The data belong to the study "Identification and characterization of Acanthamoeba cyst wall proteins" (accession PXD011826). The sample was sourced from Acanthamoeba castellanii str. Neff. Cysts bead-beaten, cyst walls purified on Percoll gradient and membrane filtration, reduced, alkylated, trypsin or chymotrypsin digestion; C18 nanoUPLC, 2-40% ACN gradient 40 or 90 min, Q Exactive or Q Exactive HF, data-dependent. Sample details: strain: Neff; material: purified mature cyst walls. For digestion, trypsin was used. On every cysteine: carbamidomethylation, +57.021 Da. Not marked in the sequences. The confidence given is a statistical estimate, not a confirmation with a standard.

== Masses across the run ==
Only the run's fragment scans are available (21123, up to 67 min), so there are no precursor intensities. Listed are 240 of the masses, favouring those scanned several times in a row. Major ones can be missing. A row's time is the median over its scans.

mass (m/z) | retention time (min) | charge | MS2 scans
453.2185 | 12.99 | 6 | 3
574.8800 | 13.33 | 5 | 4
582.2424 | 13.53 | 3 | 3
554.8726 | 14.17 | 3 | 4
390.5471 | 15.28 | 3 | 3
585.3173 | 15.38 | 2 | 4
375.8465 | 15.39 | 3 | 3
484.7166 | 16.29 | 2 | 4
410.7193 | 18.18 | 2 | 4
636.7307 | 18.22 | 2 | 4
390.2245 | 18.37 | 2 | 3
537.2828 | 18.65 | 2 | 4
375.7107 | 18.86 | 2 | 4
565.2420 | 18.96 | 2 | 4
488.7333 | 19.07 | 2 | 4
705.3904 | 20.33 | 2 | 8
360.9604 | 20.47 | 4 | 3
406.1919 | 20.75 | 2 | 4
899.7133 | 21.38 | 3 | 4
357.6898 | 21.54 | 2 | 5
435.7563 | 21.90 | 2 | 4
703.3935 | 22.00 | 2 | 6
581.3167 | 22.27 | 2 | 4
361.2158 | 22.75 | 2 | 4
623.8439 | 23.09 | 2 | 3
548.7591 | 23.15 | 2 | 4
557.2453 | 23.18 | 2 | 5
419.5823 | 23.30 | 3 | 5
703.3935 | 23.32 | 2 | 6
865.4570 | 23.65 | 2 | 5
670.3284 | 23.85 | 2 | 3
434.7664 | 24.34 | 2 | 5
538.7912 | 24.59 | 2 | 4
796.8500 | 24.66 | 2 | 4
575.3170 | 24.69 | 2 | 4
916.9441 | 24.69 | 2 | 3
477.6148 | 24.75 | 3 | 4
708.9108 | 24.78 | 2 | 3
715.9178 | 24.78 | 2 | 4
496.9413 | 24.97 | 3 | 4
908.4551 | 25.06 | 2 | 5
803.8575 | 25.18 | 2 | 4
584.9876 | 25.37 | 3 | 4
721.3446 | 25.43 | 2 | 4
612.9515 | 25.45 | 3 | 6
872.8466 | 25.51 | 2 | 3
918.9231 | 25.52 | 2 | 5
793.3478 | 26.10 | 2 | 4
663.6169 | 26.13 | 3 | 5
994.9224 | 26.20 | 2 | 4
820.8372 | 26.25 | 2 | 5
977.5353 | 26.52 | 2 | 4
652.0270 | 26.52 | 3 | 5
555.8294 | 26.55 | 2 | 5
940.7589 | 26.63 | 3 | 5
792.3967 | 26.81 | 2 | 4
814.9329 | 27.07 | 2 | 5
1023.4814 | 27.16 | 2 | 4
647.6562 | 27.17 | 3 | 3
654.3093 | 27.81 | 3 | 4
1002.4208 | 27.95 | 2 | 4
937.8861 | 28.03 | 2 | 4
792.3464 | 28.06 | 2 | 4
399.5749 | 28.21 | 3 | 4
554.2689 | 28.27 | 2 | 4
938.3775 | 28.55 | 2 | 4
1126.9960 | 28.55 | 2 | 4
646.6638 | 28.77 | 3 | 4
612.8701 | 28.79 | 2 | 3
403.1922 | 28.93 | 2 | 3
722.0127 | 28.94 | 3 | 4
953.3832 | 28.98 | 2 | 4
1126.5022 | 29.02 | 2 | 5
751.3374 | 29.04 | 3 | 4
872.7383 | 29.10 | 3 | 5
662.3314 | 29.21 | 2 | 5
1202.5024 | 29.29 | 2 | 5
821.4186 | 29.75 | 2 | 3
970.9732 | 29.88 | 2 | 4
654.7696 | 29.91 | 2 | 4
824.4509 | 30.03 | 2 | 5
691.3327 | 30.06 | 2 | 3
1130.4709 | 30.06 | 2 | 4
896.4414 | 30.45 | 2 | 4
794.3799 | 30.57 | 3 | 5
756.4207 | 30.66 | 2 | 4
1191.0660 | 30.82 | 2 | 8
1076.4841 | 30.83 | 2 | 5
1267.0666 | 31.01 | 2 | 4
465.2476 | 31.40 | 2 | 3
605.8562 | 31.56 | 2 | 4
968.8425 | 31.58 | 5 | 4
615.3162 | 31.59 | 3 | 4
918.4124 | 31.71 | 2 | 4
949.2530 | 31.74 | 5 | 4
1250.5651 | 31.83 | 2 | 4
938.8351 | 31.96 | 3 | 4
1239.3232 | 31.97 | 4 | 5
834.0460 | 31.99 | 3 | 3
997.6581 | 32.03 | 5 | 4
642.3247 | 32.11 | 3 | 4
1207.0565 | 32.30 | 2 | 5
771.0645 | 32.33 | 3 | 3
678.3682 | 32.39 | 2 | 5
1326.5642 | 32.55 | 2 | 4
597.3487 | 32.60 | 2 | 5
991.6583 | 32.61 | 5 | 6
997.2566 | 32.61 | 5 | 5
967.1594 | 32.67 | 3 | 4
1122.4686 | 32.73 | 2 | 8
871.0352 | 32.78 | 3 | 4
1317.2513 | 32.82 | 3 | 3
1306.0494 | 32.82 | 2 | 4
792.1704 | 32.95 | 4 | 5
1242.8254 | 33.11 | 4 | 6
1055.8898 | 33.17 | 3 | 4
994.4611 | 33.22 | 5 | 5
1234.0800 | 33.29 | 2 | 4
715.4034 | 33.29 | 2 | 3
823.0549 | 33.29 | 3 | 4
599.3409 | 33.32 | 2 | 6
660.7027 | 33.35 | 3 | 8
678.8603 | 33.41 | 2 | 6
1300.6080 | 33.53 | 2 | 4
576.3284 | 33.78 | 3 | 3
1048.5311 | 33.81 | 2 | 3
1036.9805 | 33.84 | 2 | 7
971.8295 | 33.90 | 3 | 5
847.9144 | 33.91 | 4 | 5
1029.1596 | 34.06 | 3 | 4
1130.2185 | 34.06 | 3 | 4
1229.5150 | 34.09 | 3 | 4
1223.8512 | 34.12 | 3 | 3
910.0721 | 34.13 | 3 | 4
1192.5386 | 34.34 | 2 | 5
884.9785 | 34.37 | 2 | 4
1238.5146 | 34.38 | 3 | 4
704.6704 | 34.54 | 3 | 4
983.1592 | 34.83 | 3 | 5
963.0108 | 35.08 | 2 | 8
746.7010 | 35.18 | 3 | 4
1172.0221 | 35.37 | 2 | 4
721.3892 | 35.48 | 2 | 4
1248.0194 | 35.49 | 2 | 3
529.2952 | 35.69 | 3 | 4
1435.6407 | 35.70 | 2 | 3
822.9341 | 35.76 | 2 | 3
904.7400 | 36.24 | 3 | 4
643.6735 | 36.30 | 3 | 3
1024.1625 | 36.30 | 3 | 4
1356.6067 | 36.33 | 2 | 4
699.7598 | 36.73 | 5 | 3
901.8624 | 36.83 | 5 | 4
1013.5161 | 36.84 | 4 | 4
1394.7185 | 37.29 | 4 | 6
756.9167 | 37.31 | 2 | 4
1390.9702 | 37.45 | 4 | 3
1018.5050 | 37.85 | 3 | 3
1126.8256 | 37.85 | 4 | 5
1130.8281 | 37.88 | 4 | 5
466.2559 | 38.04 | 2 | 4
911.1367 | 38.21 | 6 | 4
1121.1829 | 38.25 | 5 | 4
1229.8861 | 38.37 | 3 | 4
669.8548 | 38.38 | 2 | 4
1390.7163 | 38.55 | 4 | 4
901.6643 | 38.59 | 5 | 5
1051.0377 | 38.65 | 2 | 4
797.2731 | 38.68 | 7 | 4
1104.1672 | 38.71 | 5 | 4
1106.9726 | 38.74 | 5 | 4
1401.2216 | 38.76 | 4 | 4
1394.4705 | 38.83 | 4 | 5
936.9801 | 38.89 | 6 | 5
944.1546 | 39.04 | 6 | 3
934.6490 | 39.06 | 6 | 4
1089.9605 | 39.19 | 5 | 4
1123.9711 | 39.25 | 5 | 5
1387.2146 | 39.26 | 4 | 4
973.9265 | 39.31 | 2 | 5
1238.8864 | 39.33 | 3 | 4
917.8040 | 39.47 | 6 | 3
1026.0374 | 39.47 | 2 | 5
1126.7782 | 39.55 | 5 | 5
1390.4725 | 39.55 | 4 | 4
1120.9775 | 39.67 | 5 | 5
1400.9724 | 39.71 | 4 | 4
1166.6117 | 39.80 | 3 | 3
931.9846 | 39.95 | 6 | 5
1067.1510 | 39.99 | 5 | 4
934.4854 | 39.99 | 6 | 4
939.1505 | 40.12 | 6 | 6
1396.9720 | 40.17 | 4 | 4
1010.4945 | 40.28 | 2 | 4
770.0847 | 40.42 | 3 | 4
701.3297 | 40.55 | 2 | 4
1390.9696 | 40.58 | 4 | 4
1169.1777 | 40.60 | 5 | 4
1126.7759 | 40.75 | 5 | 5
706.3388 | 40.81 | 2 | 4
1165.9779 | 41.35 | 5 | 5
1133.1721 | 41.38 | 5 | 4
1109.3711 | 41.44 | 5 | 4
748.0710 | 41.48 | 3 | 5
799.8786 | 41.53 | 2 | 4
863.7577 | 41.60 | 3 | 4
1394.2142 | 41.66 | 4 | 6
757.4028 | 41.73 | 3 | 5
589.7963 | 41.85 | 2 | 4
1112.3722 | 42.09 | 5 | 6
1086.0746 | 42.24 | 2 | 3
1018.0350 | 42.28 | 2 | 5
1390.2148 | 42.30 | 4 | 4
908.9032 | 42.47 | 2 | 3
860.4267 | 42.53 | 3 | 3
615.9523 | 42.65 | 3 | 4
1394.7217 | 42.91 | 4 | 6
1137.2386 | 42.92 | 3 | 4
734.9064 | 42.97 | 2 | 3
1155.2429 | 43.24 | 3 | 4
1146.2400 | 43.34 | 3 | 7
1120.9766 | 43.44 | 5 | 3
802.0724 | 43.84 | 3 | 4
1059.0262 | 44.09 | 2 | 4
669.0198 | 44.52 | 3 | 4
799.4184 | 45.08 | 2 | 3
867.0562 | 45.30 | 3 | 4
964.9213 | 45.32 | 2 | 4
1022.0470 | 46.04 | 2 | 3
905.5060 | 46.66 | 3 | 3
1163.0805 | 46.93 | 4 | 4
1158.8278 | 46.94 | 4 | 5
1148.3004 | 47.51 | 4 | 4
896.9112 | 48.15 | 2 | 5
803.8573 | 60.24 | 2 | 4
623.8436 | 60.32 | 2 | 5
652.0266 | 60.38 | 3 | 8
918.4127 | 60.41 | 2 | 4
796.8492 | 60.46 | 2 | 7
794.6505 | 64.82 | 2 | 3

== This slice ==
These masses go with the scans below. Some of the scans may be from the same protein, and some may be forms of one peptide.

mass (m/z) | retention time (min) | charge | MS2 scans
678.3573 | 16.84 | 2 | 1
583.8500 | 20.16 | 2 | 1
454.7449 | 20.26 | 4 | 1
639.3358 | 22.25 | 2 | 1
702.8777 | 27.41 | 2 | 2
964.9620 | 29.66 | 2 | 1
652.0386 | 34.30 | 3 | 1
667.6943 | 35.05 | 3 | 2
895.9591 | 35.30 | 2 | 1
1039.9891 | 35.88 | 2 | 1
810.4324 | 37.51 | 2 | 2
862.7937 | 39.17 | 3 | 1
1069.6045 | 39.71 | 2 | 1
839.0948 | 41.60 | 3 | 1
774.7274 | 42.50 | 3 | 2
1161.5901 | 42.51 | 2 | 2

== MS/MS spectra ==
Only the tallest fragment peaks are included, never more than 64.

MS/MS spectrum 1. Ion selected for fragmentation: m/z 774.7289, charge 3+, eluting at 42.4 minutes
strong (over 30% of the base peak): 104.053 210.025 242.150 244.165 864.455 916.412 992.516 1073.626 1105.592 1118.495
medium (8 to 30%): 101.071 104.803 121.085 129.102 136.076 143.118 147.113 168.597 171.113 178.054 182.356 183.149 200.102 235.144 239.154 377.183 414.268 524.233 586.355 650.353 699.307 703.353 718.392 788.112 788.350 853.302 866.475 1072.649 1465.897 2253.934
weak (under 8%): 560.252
Sequences that fit:
1. VAMQDATAQMAVLQFMTAGLPK, firm, 99%
Source protein: Aconitate hydratase, mitochondrial (ACA1_053890, L8H690)
Marked peaks: y1 at 147.113, y2 at 244.165, y4 at 414.268, y6 at 586.355, y8 at 864.455, y9 at 992.516, y10 at 1105.592, b2 at 171.113, b8 at 788.350, b9 at 916.412, b11 at 1118.495, y1-H2O at 129.102, b7-H2O at 699.307, a2 at 143.118, internal AQ at 200.102, internal LQ at 242.150, Q immonium at 101.071, M immonium at 104.053

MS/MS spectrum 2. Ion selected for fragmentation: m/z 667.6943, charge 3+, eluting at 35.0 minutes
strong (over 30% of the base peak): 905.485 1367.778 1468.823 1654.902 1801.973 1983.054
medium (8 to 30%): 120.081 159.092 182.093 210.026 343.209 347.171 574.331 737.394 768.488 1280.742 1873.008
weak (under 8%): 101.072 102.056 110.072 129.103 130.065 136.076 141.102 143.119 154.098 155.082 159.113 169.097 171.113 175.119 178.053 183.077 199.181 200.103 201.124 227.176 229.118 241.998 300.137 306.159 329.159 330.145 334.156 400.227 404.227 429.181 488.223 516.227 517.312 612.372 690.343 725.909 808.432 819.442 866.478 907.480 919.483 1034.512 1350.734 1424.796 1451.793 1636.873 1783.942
Sequences that fit:
1. QAFWTSGNLIDLVRPQR, firm, 99%
Source protein: Kazaltype serine protease inhibitor domain containing protein (ACA1_291590, L8HLQ2)
Marked peaks: y1 at 175.119, y3 at 400.227, y6 at 768.488, y11 at 1280.742, y12 at 1367.778, y13 at 1468.823, y14 at 1654.902, y15 at 1801.973, y16 at 1873.008, b2 at 200.103, b3 at 347.171, y7-NH3 at 866.478, y13-NH3 at 1451.793, y13-H2O++ at 725.909, y14-NH3++ at 819.442, b2-H2O at 182.093, b2-NH3 at 183.077, b3-H2O at 329.159, b3-NH3 at 330.145, b4-NH3 at 516.227, a1 at 101.072, internal LI-CO at 199.181, internal ID-CO at 201.124, internal LI at 227.176, internal ID at 229.118, internal FW-CO at 306.159, internal FW at 334.156, F immonium at 120.081, W immonium at 159.092

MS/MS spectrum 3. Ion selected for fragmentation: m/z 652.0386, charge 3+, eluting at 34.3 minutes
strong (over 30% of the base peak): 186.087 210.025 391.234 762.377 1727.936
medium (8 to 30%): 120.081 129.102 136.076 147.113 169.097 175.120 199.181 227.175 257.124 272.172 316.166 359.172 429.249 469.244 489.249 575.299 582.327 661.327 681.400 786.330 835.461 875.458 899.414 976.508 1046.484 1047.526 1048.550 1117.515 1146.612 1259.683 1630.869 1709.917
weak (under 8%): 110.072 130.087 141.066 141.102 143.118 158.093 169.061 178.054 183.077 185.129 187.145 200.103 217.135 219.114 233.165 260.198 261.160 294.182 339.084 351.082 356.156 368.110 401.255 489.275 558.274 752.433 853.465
Sequences that fit:
1. LLPGSNILVATITGDEGKR, firm, 99%
Source protein: Amine oxidase, flavincontaining superfamily protein (ACA1_122700, L8GEM6)
Marked peaks: y1 at 175.120, y4 at 489.275, y6 at 661.327, y7 at 762.377, y8 at 875.458, y9 at 976.508, y10 at 1047.526, y11 at 1146.612, y12 at 1259.683, y16 at 1630.869, y17 at 1727.936, b2 at 227.175, b6 at 582.327, y1-NH3 at 158.093, y17-H2O at 1709.917, a2 at 199.181, internal PGSN at 356.156, internal PGSNI at 469.244

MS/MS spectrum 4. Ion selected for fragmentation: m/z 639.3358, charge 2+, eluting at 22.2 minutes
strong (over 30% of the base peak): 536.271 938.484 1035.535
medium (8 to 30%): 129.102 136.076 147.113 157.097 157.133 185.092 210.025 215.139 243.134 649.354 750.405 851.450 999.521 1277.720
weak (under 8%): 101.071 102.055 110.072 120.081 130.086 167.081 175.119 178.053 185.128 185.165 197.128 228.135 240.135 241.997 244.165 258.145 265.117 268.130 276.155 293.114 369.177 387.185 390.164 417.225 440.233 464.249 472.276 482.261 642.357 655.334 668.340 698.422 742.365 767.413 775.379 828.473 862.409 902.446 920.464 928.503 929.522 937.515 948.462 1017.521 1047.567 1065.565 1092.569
Sequences that fit:
1. LEPSTTLPYEK, firm, 99%
Source protein: Aconitate hydratase, mitochondrial (ACA1_053890, L8H690)
Marked peaks: y1 at 147.113, y2 at 276.155, y4 at 536.271, y5 at 649.354, y6 at 750.405, y7 at 851.450, y8 at 938.484, y9 at 1035.535, b2 at 243.134, y1-H2O at 129.102, y1-NH3 at 130.086, y2-H2O at 258.145, y7-H2O++ at 417.225, y8-H2O at 920.464, y9-H2O at 1017.521, a2 at 215.139, internal PS-CO at 157.097, internal PS-H2O at 167.081, internal PS at 185.092, internal YE-CO at 265.117, internal YE at 293.114, internal PSTT at 387.185, internal PYE at 390.164, E immonium at 102.055, Y immonium at 136.076

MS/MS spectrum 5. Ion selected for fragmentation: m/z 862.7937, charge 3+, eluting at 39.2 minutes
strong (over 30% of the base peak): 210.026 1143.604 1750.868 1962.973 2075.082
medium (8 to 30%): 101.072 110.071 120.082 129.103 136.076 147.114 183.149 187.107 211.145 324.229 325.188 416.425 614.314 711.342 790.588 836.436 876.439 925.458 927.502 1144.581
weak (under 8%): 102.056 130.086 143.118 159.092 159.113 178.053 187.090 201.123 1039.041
Sequences that fit:
1. VSNPLILVAEENKDLDEFTQLAK, good, 90%
Source protein: Vesicle trafficking protein, putative (ACA1_258690, L8GHG3)
Marked peaks: y1 at 147.114, y7 at 836.436, y15 at 1750.868, y16++ at 925.458, y17 at 1962.973, y20++ at 1143.604, b2 at 187.107, y1-H2O at 129.103, y1-NH3 at 130.086, y2-NH3 at 201.123, a2 at 159.113, internal PLI at 324.229, internal NPL at 325.188, Q immonium at 101.072, E immonium at 102.056, F immonium at 120.082

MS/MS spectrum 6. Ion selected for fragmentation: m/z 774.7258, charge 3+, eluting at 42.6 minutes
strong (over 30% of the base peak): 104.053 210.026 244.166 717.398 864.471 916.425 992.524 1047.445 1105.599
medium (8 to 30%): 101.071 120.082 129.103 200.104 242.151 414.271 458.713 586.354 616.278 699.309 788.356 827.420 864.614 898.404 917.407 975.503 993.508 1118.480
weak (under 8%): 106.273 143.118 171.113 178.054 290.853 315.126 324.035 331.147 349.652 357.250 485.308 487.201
Same precursor as scan 1 and at about the same time. Recurring here: scan 1's b9, b11, y2, y4, y6, y8, y9 and y10.
Sequences that fit:
1. VAMQDATAQMAVLQFMTAGLPK, firm, 99%
Source protein: Aconitate hydratase, mitochondrial (ACA1_053890, L8H690)
Marked peaks: y2 at 244.166, y3 at 357.250, y4 at 414.271, y5 at 485.308, y6 at 586.354, y7 at 717.398, y8 at 864.471, y9 at 992.524, y10 at 1105.599, b2 at 171.113, b6 at 616.278, b8 at 788.356, b9 at 916.425, b10 at 1047.445, b11 at 1118.480, y1-H2O at 129.103, y9-NH3 at 975.503, b7-H2O at 699.309, b9-H2O at 898.404, a2 at 143.118, internal AQ at 200.104, internal LQ at 242.151, Q immonium at 101.071, M immonium at 104.053, F immonium at 120.082

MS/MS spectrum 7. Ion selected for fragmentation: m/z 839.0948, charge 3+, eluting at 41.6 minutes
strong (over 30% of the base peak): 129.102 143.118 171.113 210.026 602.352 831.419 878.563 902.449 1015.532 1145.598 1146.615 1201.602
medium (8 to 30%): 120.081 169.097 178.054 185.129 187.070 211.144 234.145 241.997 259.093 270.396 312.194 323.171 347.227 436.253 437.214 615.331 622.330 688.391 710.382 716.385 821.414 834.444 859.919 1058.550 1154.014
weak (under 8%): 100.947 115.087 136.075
Sequences that fit:
1. AVSDALKELMNAAGELADNPSALSK, good, 90%
Source protein: Talin, putative (ACA1_025520, L8GVM5)
Marked peaks: y2 at 234.145, y3 at 347.227, y6 at 602.352, y7 at 716.385, y8 at 831.419, y9 at 902.449, y10 at 1015.532, y12 at 1201.602, b2 at 171.113, b10 at 1058.550, b12++ at 622.330, y1-H2O at 129.102, a2 at 143.118, internal AL at 185.129, internal DA at 187.070

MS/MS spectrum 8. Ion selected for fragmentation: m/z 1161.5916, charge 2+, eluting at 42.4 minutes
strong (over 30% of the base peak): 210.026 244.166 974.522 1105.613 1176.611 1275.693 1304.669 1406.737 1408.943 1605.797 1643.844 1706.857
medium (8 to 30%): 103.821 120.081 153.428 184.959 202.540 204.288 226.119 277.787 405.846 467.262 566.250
Sequences that fit:
1. VAMQDATAQMAVLQFMTAGLPK, tentative, 60%
Source protein: Aconitate hydratase, mitochondrial (ACA1_053890, L8H690), if the peptide is right
Marked peaks: y2 at 244.166, y10 at 1105.613, y12 at 1275.693, y13 at 1406.737, b15 at 1605.797, y9-H2O at 974.522, F immonium at 120.081

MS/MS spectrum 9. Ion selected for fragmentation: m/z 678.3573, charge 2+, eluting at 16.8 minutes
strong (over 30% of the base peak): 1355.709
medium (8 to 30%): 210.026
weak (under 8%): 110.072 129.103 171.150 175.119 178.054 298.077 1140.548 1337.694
Sequences that fit:
1. VVSQYREVYGR, tentative, 60%
Source protein: Kazaltype serine protease inhibitor domain containing protein (ACA1_291590, L8HLQ2), if the peptide is right
Marked peaks: y1 at 175.119, y9-NH3 at 1140.548, a2 at 171.150, parent at 1355.709

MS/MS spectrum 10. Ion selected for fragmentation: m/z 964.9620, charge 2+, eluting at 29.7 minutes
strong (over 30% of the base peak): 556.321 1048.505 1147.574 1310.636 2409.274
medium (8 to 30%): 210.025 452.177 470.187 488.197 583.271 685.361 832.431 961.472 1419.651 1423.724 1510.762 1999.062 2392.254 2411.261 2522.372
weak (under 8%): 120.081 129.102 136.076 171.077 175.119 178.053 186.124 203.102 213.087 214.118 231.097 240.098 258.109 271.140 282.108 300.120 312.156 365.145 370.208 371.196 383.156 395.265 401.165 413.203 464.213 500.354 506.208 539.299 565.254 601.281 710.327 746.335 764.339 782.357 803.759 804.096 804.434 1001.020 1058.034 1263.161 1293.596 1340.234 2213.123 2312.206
Sequences that fit:
1. ETSTSIYVSEFEPNGLR, firm, 99%
Source protein: Kazaltype serine protease inhibitor domain containing protein (ACA1_291590, L8HLQ2)
Marked peaks: y1 at 175.119, y5 at 556.321, y6 at 685.361, y7 at 832.431, y8 at 961.472, y9 at 1048.505, y10 at 1147.574, y11 at 1310.636, y12 at 1423.724, y13 at 1510.762, b2 at 231.097, b5 at 506.208, b7 at 782.357, y5-NH3 at 539.299, b2-H2O at 213.087, b3-H2O at 300.120, b4-H2O at 401.165, b5-H2O at 488.197, b6-H2O at 601.281, b7-H2O at 764.339, a2 at 203.102, F immonium at 120.081, Y immonium at 136.076

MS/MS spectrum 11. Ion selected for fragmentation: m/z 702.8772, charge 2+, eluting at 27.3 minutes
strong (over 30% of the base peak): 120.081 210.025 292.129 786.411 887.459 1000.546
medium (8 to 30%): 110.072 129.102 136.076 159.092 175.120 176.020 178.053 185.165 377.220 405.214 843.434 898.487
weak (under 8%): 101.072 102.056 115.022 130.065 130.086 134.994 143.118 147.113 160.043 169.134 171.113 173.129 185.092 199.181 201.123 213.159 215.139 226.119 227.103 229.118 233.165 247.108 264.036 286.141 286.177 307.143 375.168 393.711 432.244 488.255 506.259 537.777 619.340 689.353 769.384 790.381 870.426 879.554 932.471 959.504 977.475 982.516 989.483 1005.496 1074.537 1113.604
Sequences that fit:
1. SGFIITPGSEQIR, firm, 99%
Source protein: Aconitate hydratase, mitochondrial (ACA1_053890, L8H690)
Marked peaks: y1 at 175.120, y6 at 689.353, y7 at 786.411, y7++ at 393.711, y8 at 887.459, y9 at 1000.546, b3 at 292.129, b4 at 405.214, b6 at 619.340, b10 at 989.483, y7-NH3 at 769.384, y8-NH3 at 870.426, y9-H2O at 982.516, a4 at 377.220, internal IT at 215.139, Q immonium at 101.072, E immonium at 102.056, F immonium at 120.081

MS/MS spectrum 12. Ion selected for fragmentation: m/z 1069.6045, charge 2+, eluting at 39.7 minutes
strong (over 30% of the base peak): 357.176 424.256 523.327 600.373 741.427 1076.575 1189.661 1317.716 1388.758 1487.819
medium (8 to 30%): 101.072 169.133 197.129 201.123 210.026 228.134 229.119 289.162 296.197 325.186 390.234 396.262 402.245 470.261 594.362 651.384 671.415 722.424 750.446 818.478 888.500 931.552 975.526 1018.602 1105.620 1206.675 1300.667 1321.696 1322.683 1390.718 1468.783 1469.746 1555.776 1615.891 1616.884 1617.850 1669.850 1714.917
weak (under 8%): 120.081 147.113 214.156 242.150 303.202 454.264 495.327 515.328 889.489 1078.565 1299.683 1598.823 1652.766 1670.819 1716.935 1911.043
Sequences that fit:
1. AGVPVVQVAQLTSFPEILGGR, firm, 99%
Source protein: Phosphoribosylaminoimidazolecarboxamide formyltransferase/IMP (ACA1_046470, L8H9J9)
Marked peaks: y3 at 289.162, y4 at 402.245, y5 at 515.328, y7 at 741.427, y8 at 888.500, y9 at 975.526, y10 at 1076.575, y11 at 1189.661, y12 at 1317.716, y13 at 1388.758, y14 at 1487.819, y15 at 1615.891, y18 at 1911.043, b3 at 228.134, b4 at 325.186, b5 at 424.256, b6 at 523.327, b7 at 651.384, b8 at 750.446, a2 at 101.072, a5 at 396.262, a6 at 495.327, internal VP-CO at 169.133, internal VP at 197.129, internal QL-CO at 214.156, internal QL at 242.150, internal VPV at 296.197, internal PVVQVA at 594.362, F immonium at 120.081, y15 iso1 at 1616.884

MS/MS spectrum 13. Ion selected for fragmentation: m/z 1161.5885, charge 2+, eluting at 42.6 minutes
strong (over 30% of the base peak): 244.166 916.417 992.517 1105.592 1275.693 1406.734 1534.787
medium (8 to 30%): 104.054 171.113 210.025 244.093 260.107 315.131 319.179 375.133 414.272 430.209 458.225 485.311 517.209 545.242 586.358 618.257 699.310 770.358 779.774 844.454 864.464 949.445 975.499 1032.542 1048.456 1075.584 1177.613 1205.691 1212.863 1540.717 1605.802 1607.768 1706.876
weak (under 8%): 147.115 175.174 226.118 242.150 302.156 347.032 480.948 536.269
The same neutral mass as scan 1, in a different charge state and at about the same time. The peaks in common include that scan's b9, y1, y2, y4, y6, y8, y9 and y10.
Sequences that fit:
1. VAMQDATAQMAVLQFMTAGLPK, firm, 99%
Source protein: Aconitate hydratase, mitochondrial (ACA1_053890, L8H690)
Marked peaks: y1 at 147.115, y2 at 244.166, y4 at 414.272, y5 at 485.311, y6 at 586.358, y8 at 864.464, y9 at 992.517, y10 at 1105.592, y12 at 1275.693, y13 at 1406.734, y14 at 1534.787, y16 at 1706.876, b2 at 171.113, b3 at 302.156, b4 at 430.209, b5 at 545.242, b9 at 916.417, b15 at 1605.802, y9-NH3 at 975.499, b7-H2O at 699.310, b8-H2O at 770.358, internal LQ at 242.150, internal QD at 244.093, internal MQ at 260.107, internal QDA at 315.131, internal MQD at 375.133, M immonium at 104.054

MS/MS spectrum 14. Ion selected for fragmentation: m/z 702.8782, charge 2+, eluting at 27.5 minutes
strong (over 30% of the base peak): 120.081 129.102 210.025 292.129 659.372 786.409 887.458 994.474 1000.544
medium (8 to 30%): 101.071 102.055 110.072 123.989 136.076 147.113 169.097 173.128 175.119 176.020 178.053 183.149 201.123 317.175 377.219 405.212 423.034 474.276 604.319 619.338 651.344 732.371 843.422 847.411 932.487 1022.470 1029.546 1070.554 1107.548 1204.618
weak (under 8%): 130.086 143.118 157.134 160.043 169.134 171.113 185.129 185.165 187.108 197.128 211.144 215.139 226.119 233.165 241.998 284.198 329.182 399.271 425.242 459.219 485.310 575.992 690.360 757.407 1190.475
The same precursor as scan 11 and at about the same time. Shared peaks include that scan's b3, b4, b6, y1, y7, y8 and y9.
Sequences that fit:
1. SGFIITPGSEQIR, firm, 99%
Source protein: Aconitate hydratase, mitochondrial (ACA1_053890, L8H690)
Marked peaks: y1 at 175.119, y7 at 786.409, y8 at 887.458, y9 at 1000.544, b3 at 292.129, b4 at 405.212, b6 at 619.338, a4 at 377.219, Q immonium at 101.071, E immonium at 102.055, F immonium at 120.081

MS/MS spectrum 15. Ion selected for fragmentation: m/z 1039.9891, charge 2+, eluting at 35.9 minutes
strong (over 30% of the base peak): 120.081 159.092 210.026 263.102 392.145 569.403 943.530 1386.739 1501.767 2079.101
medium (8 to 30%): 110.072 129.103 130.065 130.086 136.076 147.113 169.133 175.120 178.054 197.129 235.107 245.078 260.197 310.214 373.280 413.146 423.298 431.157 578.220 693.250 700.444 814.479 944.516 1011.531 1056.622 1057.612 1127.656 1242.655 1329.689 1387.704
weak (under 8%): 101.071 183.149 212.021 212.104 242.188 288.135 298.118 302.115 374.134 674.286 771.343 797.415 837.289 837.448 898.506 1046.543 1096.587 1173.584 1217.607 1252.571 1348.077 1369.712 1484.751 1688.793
Sequences that fit:
1. FDEWN(deam)GSDAIENMPVLIK, firm, 99%
Source protein: Aconitate hydratase, mitochondrial (ACA1_053890, L8H690)
Marked peaks: y1 at 147.113, y2 at 260.197, y3 at 373.280, y5 at 569.403, y6 at 700.444, y7 at 814.479, y8 at 943.530, y9 at 1056.622, y10 at 1127.656, y11 at 1242.655, y12 at 1329.689, y13 at 1386.739, y14 at 1501.767, b2 at 263.102, b3 at 392.145, b4 at 578.220, b5 at 693.250, b7 at 837.289, y1-H2O at 129.103, y1-NH3 at 130.086, y2-H2O at 242.188, y13-NH3 at 1369.712, y14-NH3 at 1484.751, b3-H2O at 374.134, a2 at 235.107, internal PV-CO at 169.133, internal PV at 197.129, internal DE at 245.078, internal WN(deam) at 302.115, internal PVL at 310.214, internal DEW-H2O at 413.146, internal PVLI at 423.298, internal DEW at 431.157, F immonium at 120.081, W immonium at 159.092

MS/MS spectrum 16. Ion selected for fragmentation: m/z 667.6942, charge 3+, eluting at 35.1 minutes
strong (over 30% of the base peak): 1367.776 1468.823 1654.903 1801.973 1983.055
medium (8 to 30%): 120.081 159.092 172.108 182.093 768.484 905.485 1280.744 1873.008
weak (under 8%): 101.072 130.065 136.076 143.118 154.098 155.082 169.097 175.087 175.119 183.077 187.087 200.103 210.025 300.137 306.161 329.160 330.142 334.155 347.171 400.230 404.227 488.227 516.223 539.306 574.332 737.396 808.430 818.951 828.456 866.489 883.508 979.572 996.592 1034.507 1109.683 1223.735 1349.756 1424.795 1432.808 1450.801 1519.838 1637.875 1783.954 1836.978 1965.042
Same precursor as scan 2 and at about the same time. The peaks in common include scan 2's y3, y6, y11, y12, y13, y14, y15 and y16.
Sequences that fit:
1. QAFWTSGNLIDLVRPQR, firm, 99%
Source protein: Kazaltype serine protease inhibitor domain containing protein (ACA1_291590, L8HLQ2)
Marked peaks: y1 at 175.119, y3 at 400.230, y6 at 768.484, y7 at 883.508, y8 at 996.592, y9 at 1109.683, y11 at 1280.744, y12 at 1367.776, y13 at 1468.823, y14 at 1654.903, y15 at 1801.973, y16 at 1873.008, b2 at 200.103, b3 at 347.171, y4-NH3 at 539.306, y7-NH3 at 866.489, y8-NH3 at 979.572, y12-H2O at 1349.756, y13-H2O at 1450.801, y14-NH3 at 1637.875, y14-H2O++ at 818.951, y15-H2O at 1783.954, b2-H2O at 182.093, b2-NH3 at 183.077, b3-H2O at 329.160, b3-NH3 at 330.142, b4-NH3 at 516.223, a1 at 101.072, a2 at 172.108, internal FW-CO at 306.161, internal FW at 334.155, F immonium at 120.081, W immonium at 159.092

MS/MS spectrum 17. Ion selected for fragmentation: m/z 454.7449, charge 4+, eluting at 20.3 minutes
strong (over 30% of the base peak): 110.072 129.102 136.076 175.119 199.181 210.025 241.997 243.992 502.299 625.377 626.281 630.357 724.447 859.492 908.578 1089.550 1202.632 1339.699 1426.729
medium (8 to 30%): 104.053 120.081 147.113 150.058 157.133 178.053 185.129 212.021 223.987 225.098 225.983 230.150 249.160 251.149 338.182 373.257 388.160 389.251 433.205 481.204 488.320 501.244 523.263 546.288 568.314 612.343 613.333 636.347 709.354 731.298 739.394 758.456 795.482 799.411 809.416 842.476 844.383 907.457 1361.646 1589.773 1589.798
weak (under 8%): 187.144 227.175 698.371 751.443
Sequences that fit:
1. ILYSHLDDTKQEVVR, firm, 99%
Source protein: Aconitate hydratase, mitochondrial (ACA1_053890, L8H690)
Marked peaks: y1 at 175.119, y3 at 373.257, y4 at 502.299, y5 at 630.357, y6 at 758.456, y7 at 859.492, y9 at 1089.550, y10 at 1202.632, y11 at 1339.699, y12 at 1426.729, y13 at 1589.798, b2 at 227.175, y5-H2O at 612.343, y5-NH3 at 613.333, y7-NH3 at 842.476, a2 at 199.181, internal SH at 225.098, internal TK at 230.150, internal HL at 251.149, internal SHL at 338.182, internal YSH at 388.160, internal HLDD at 481.204, internal LYSH at 501.244, H immonium at 110.072, Y immonium at 136.076

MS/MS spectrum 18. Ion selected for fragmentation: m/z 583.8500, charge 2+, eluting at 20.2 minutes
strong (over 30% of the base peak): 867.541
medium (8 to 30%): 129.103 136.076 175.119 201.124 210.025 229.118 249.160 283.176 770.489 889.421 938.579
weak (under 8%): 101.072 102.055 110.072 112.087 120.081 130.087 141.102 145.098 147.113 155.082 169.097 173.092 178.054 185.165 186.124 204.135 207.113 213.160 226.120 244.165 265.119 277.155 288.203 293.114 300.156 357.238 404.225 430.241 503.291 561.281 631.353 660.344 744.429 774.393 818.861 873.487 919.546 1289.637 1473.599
Sequences that fit:
1. DLAPGKPVTLR, firm, 99%
Source protein: Aconitate hydratase, mitochondrial (ACA1_053890, L8H690)
Marked peaks: y1 at 175.119, y2 at 288.203, y6++ at 357.238, y7 at 770.489, y8 at 867.541, y9 at 938.579, b2 at 229.118, b3 at 300.156, a2 at 201.124, internal AP-CO at 141.102, internal PG at 155.082, internal AP at 169.097, internal GK at 186.124, internal APG at 226.120, internal PGK at 283.176, R-NH3 immonium at 112.087

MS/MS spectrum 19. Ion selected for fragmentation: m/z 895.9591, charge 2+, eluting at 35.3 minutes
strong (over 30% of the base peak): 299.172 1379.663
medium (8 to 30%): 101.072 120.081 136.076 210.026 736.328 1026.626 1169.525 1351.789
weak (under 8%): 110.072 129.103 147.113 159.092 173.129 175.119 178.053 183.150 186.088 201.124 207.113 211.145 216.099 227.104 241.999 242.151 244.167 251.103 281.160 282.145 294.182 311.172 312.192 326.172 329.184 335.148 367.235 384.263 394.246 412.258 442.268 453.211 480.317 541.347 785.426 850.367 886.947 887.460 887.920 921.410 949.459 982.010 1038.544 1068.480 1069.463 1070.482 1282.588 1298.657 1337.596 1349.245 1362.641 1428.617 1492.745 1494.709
Sequences that fit:
1. QGILPLTFANPADYDR, firm, 99%
Source protein: Aconitate hydratase, mitochondrial (ACA1_053890, L8H690)
Marked peaks: y1 at 175.119, y3 at 453.211, y6 at 736.328, y7 at 850.367, y8 at 921.410, y9 at 1068.480, y10 at 1169.525, y12 at 1379.663, y13 at 1492.745, b2 at 186.088, b3 at 299.172, b4 at 412.258, y12-NH3 at 1362.641, b3-H2O at 281.160, b3-NH3 at 282.145, b4-H2O at 394.246, a1 at 101.072, a4 at 384.263, parent-H2O++ at 886.947, internal LP-CO at 183.150, internal LP at 211.145, internal PLT-H2O at 294.182, internal PLT at 312.192, F immonium at 120.081, Y immonium at 136.076

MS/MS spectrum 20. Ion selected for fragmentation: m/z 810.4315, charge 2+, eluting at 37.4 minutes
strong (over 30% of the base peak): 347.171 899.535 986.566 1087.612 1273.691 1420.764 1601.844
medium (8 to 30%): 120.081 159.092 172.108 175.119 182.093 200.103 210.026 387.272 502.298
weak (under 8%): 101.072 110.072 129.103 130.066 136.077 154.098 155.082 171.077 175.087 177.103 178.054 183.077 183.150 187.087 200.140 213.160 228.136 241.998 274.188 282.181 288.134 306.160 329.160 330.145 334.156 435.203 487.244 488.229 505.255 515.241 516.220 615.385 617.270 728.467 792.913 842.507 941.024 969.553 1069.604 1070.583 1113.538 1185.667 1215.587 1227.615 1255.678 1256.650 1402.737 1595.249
Relative to scan 16, the neutral mass is about 381.21 Da lighter. The peaks in common include that scan's b2, b3 and y1. Moved by the same mass: scan 16's y6 to 387.272 (y3 here), y7 to 502.298 (y4 here), y8 to 615.385 (y5 here), y9 to 728.467 (y6 here), y11 to 899.535 (y8 here).
Sequences that fit:
1. QAFWTSGNLIDLVR, firm, 99%
Source protein: Kazaltype serine protease inhibitor domain containing protein (ACA1_291590, L8HLQ2)
Marked peaks: y1 at 175.119, y2 at 274.188, y3 at 387.272, y4 at 502.298, y5 at 615.385, y6 at 728.467, y7 at 842.507, y8 at 899.535, y9 at 986.566, y10 at 1087.612, y11 at 1273.691, y12 at 1420.764, b2 at 200.103, b3 at 347.171, y10-H2O at 1069.604, y10-NH3 at 1070.583, y11-H2O at 1255.678, b2-H2O at 182.093, b2-NH3 at 183.077, b3-H2O at 329.160, b3-NH3 at 330.145, b4-H2O at 515.241, b4-NH3 at 516.220, b5-NH3 at 617.270, b11-H2O at 1215.587, a1 at 101.072, a2 at 172.108, internal NL-CO at 200.140, internal LV at 213.160, internal NL at 228.136, internal WT at 288.134, internal FW-CO at 306.160, internal FW at 334.156, internal FWT at 435.203, F immonium at 120.081, W immonium at 159.092

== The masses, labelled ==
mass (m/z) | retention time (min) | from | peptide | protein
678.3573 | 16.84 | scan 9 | VVSQYREVYGR (uncertain) | Kazaltype serine protease inhibitor domain containing protein (L8HLQ2), if the peptide is right
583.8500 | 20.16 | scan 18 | DLAPGKPVTLR | Aconitate hydratase, mitochondrial (L8H690)
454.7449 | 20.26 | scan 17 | ILYSHLDDTKQEVVR | Aconitate hydratase, mitochondrial (L8H690)
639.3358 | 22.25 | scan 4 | LEPSTTLPYEK | Aconitate hydratase, mitochondrial (L8H690)
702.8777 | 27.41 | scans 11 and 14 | SGFIITPGSEQIR | Aconitate hydratase, mitochondrial (L8H690)
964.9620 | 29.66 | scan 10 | ETSTSIYVSEFEPNGLR | Kazaltype serine protease inhibitor domain containing protein (L8HLQ2)
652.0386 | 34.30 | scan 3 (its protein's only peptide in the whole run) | LLPGSNILVATITGDEGKR | Amine oxidase, flavincontaining superfamily protein (L8GEM6) (rests on one peptide)
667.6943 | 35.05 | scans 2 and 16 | QAFWTSGNLIDLVRPQR | Kazaltype serine protease inhibitor domain containing protein (L8HLQ2)
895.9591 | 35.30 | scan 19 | QGILPLTFANPADYDR | Aconitate hydratase, mitochondrial (L8H690)
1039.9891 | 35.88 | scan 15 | FDEWN(deam)GSDAIENMPVLIK | Aconitate hydratase, mitochondrial (L8H690)
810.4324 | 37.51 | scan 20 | QAFWTSGNLIDLVR | Kazaltype serine protease inhibitor domain containing protein (L8HLQ2)
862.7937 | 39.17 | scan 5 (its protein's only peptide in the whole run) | VSNPLILVAEENKDLDEFTQLAK | Vesicle trafficking protein, putative (L8GHG3) (rests on one peptide)
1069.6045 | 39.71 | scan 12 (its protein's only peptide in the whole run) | AGVPVVQVAQLTSFPEILGGR | Phosphoribosylaminoimidazolecarboxamide formyltransferase/IMP (L8H9J9) (rests on one peptide)
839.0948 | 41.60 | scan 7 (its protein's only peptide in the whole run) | AVSDALKELMNAAGELADNPSALSK | Talin, putative (L8GVM5) (rests on one peptide)
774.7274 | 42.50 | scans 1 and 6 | VAMQDATAQMAVLQFMTAGLPK | Aconitate hydratase, mitochondrial (L8H690)
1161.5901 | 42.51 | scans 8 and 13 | VAMQDATAQMAVLQFMTAGLPK | Aconitate hydratase, mitochondrial (L8H690)

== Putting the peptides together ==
- Scans 1, 4, 6, 11, 13, 14, 15, 17, 18 and 19: 7 peptides of Aconitate hydratase, mitochondrial (ACA1_053890, L8H690). These scans cover residues 36-46, 68-82, 94-115, 416-428, 575-592, 707-722 and 736-746 of its 788 residues. Scan 8 may belong here too.
- Scans 2, 10, 16 and 20: 3 peptides of Kazaltype serine protease inhibitor domain containing protein (ACA1_291590, L8HLQ2). These scans cover residues 224-240 and 244-260 of its 285 residues. Scan 9 may belong here too.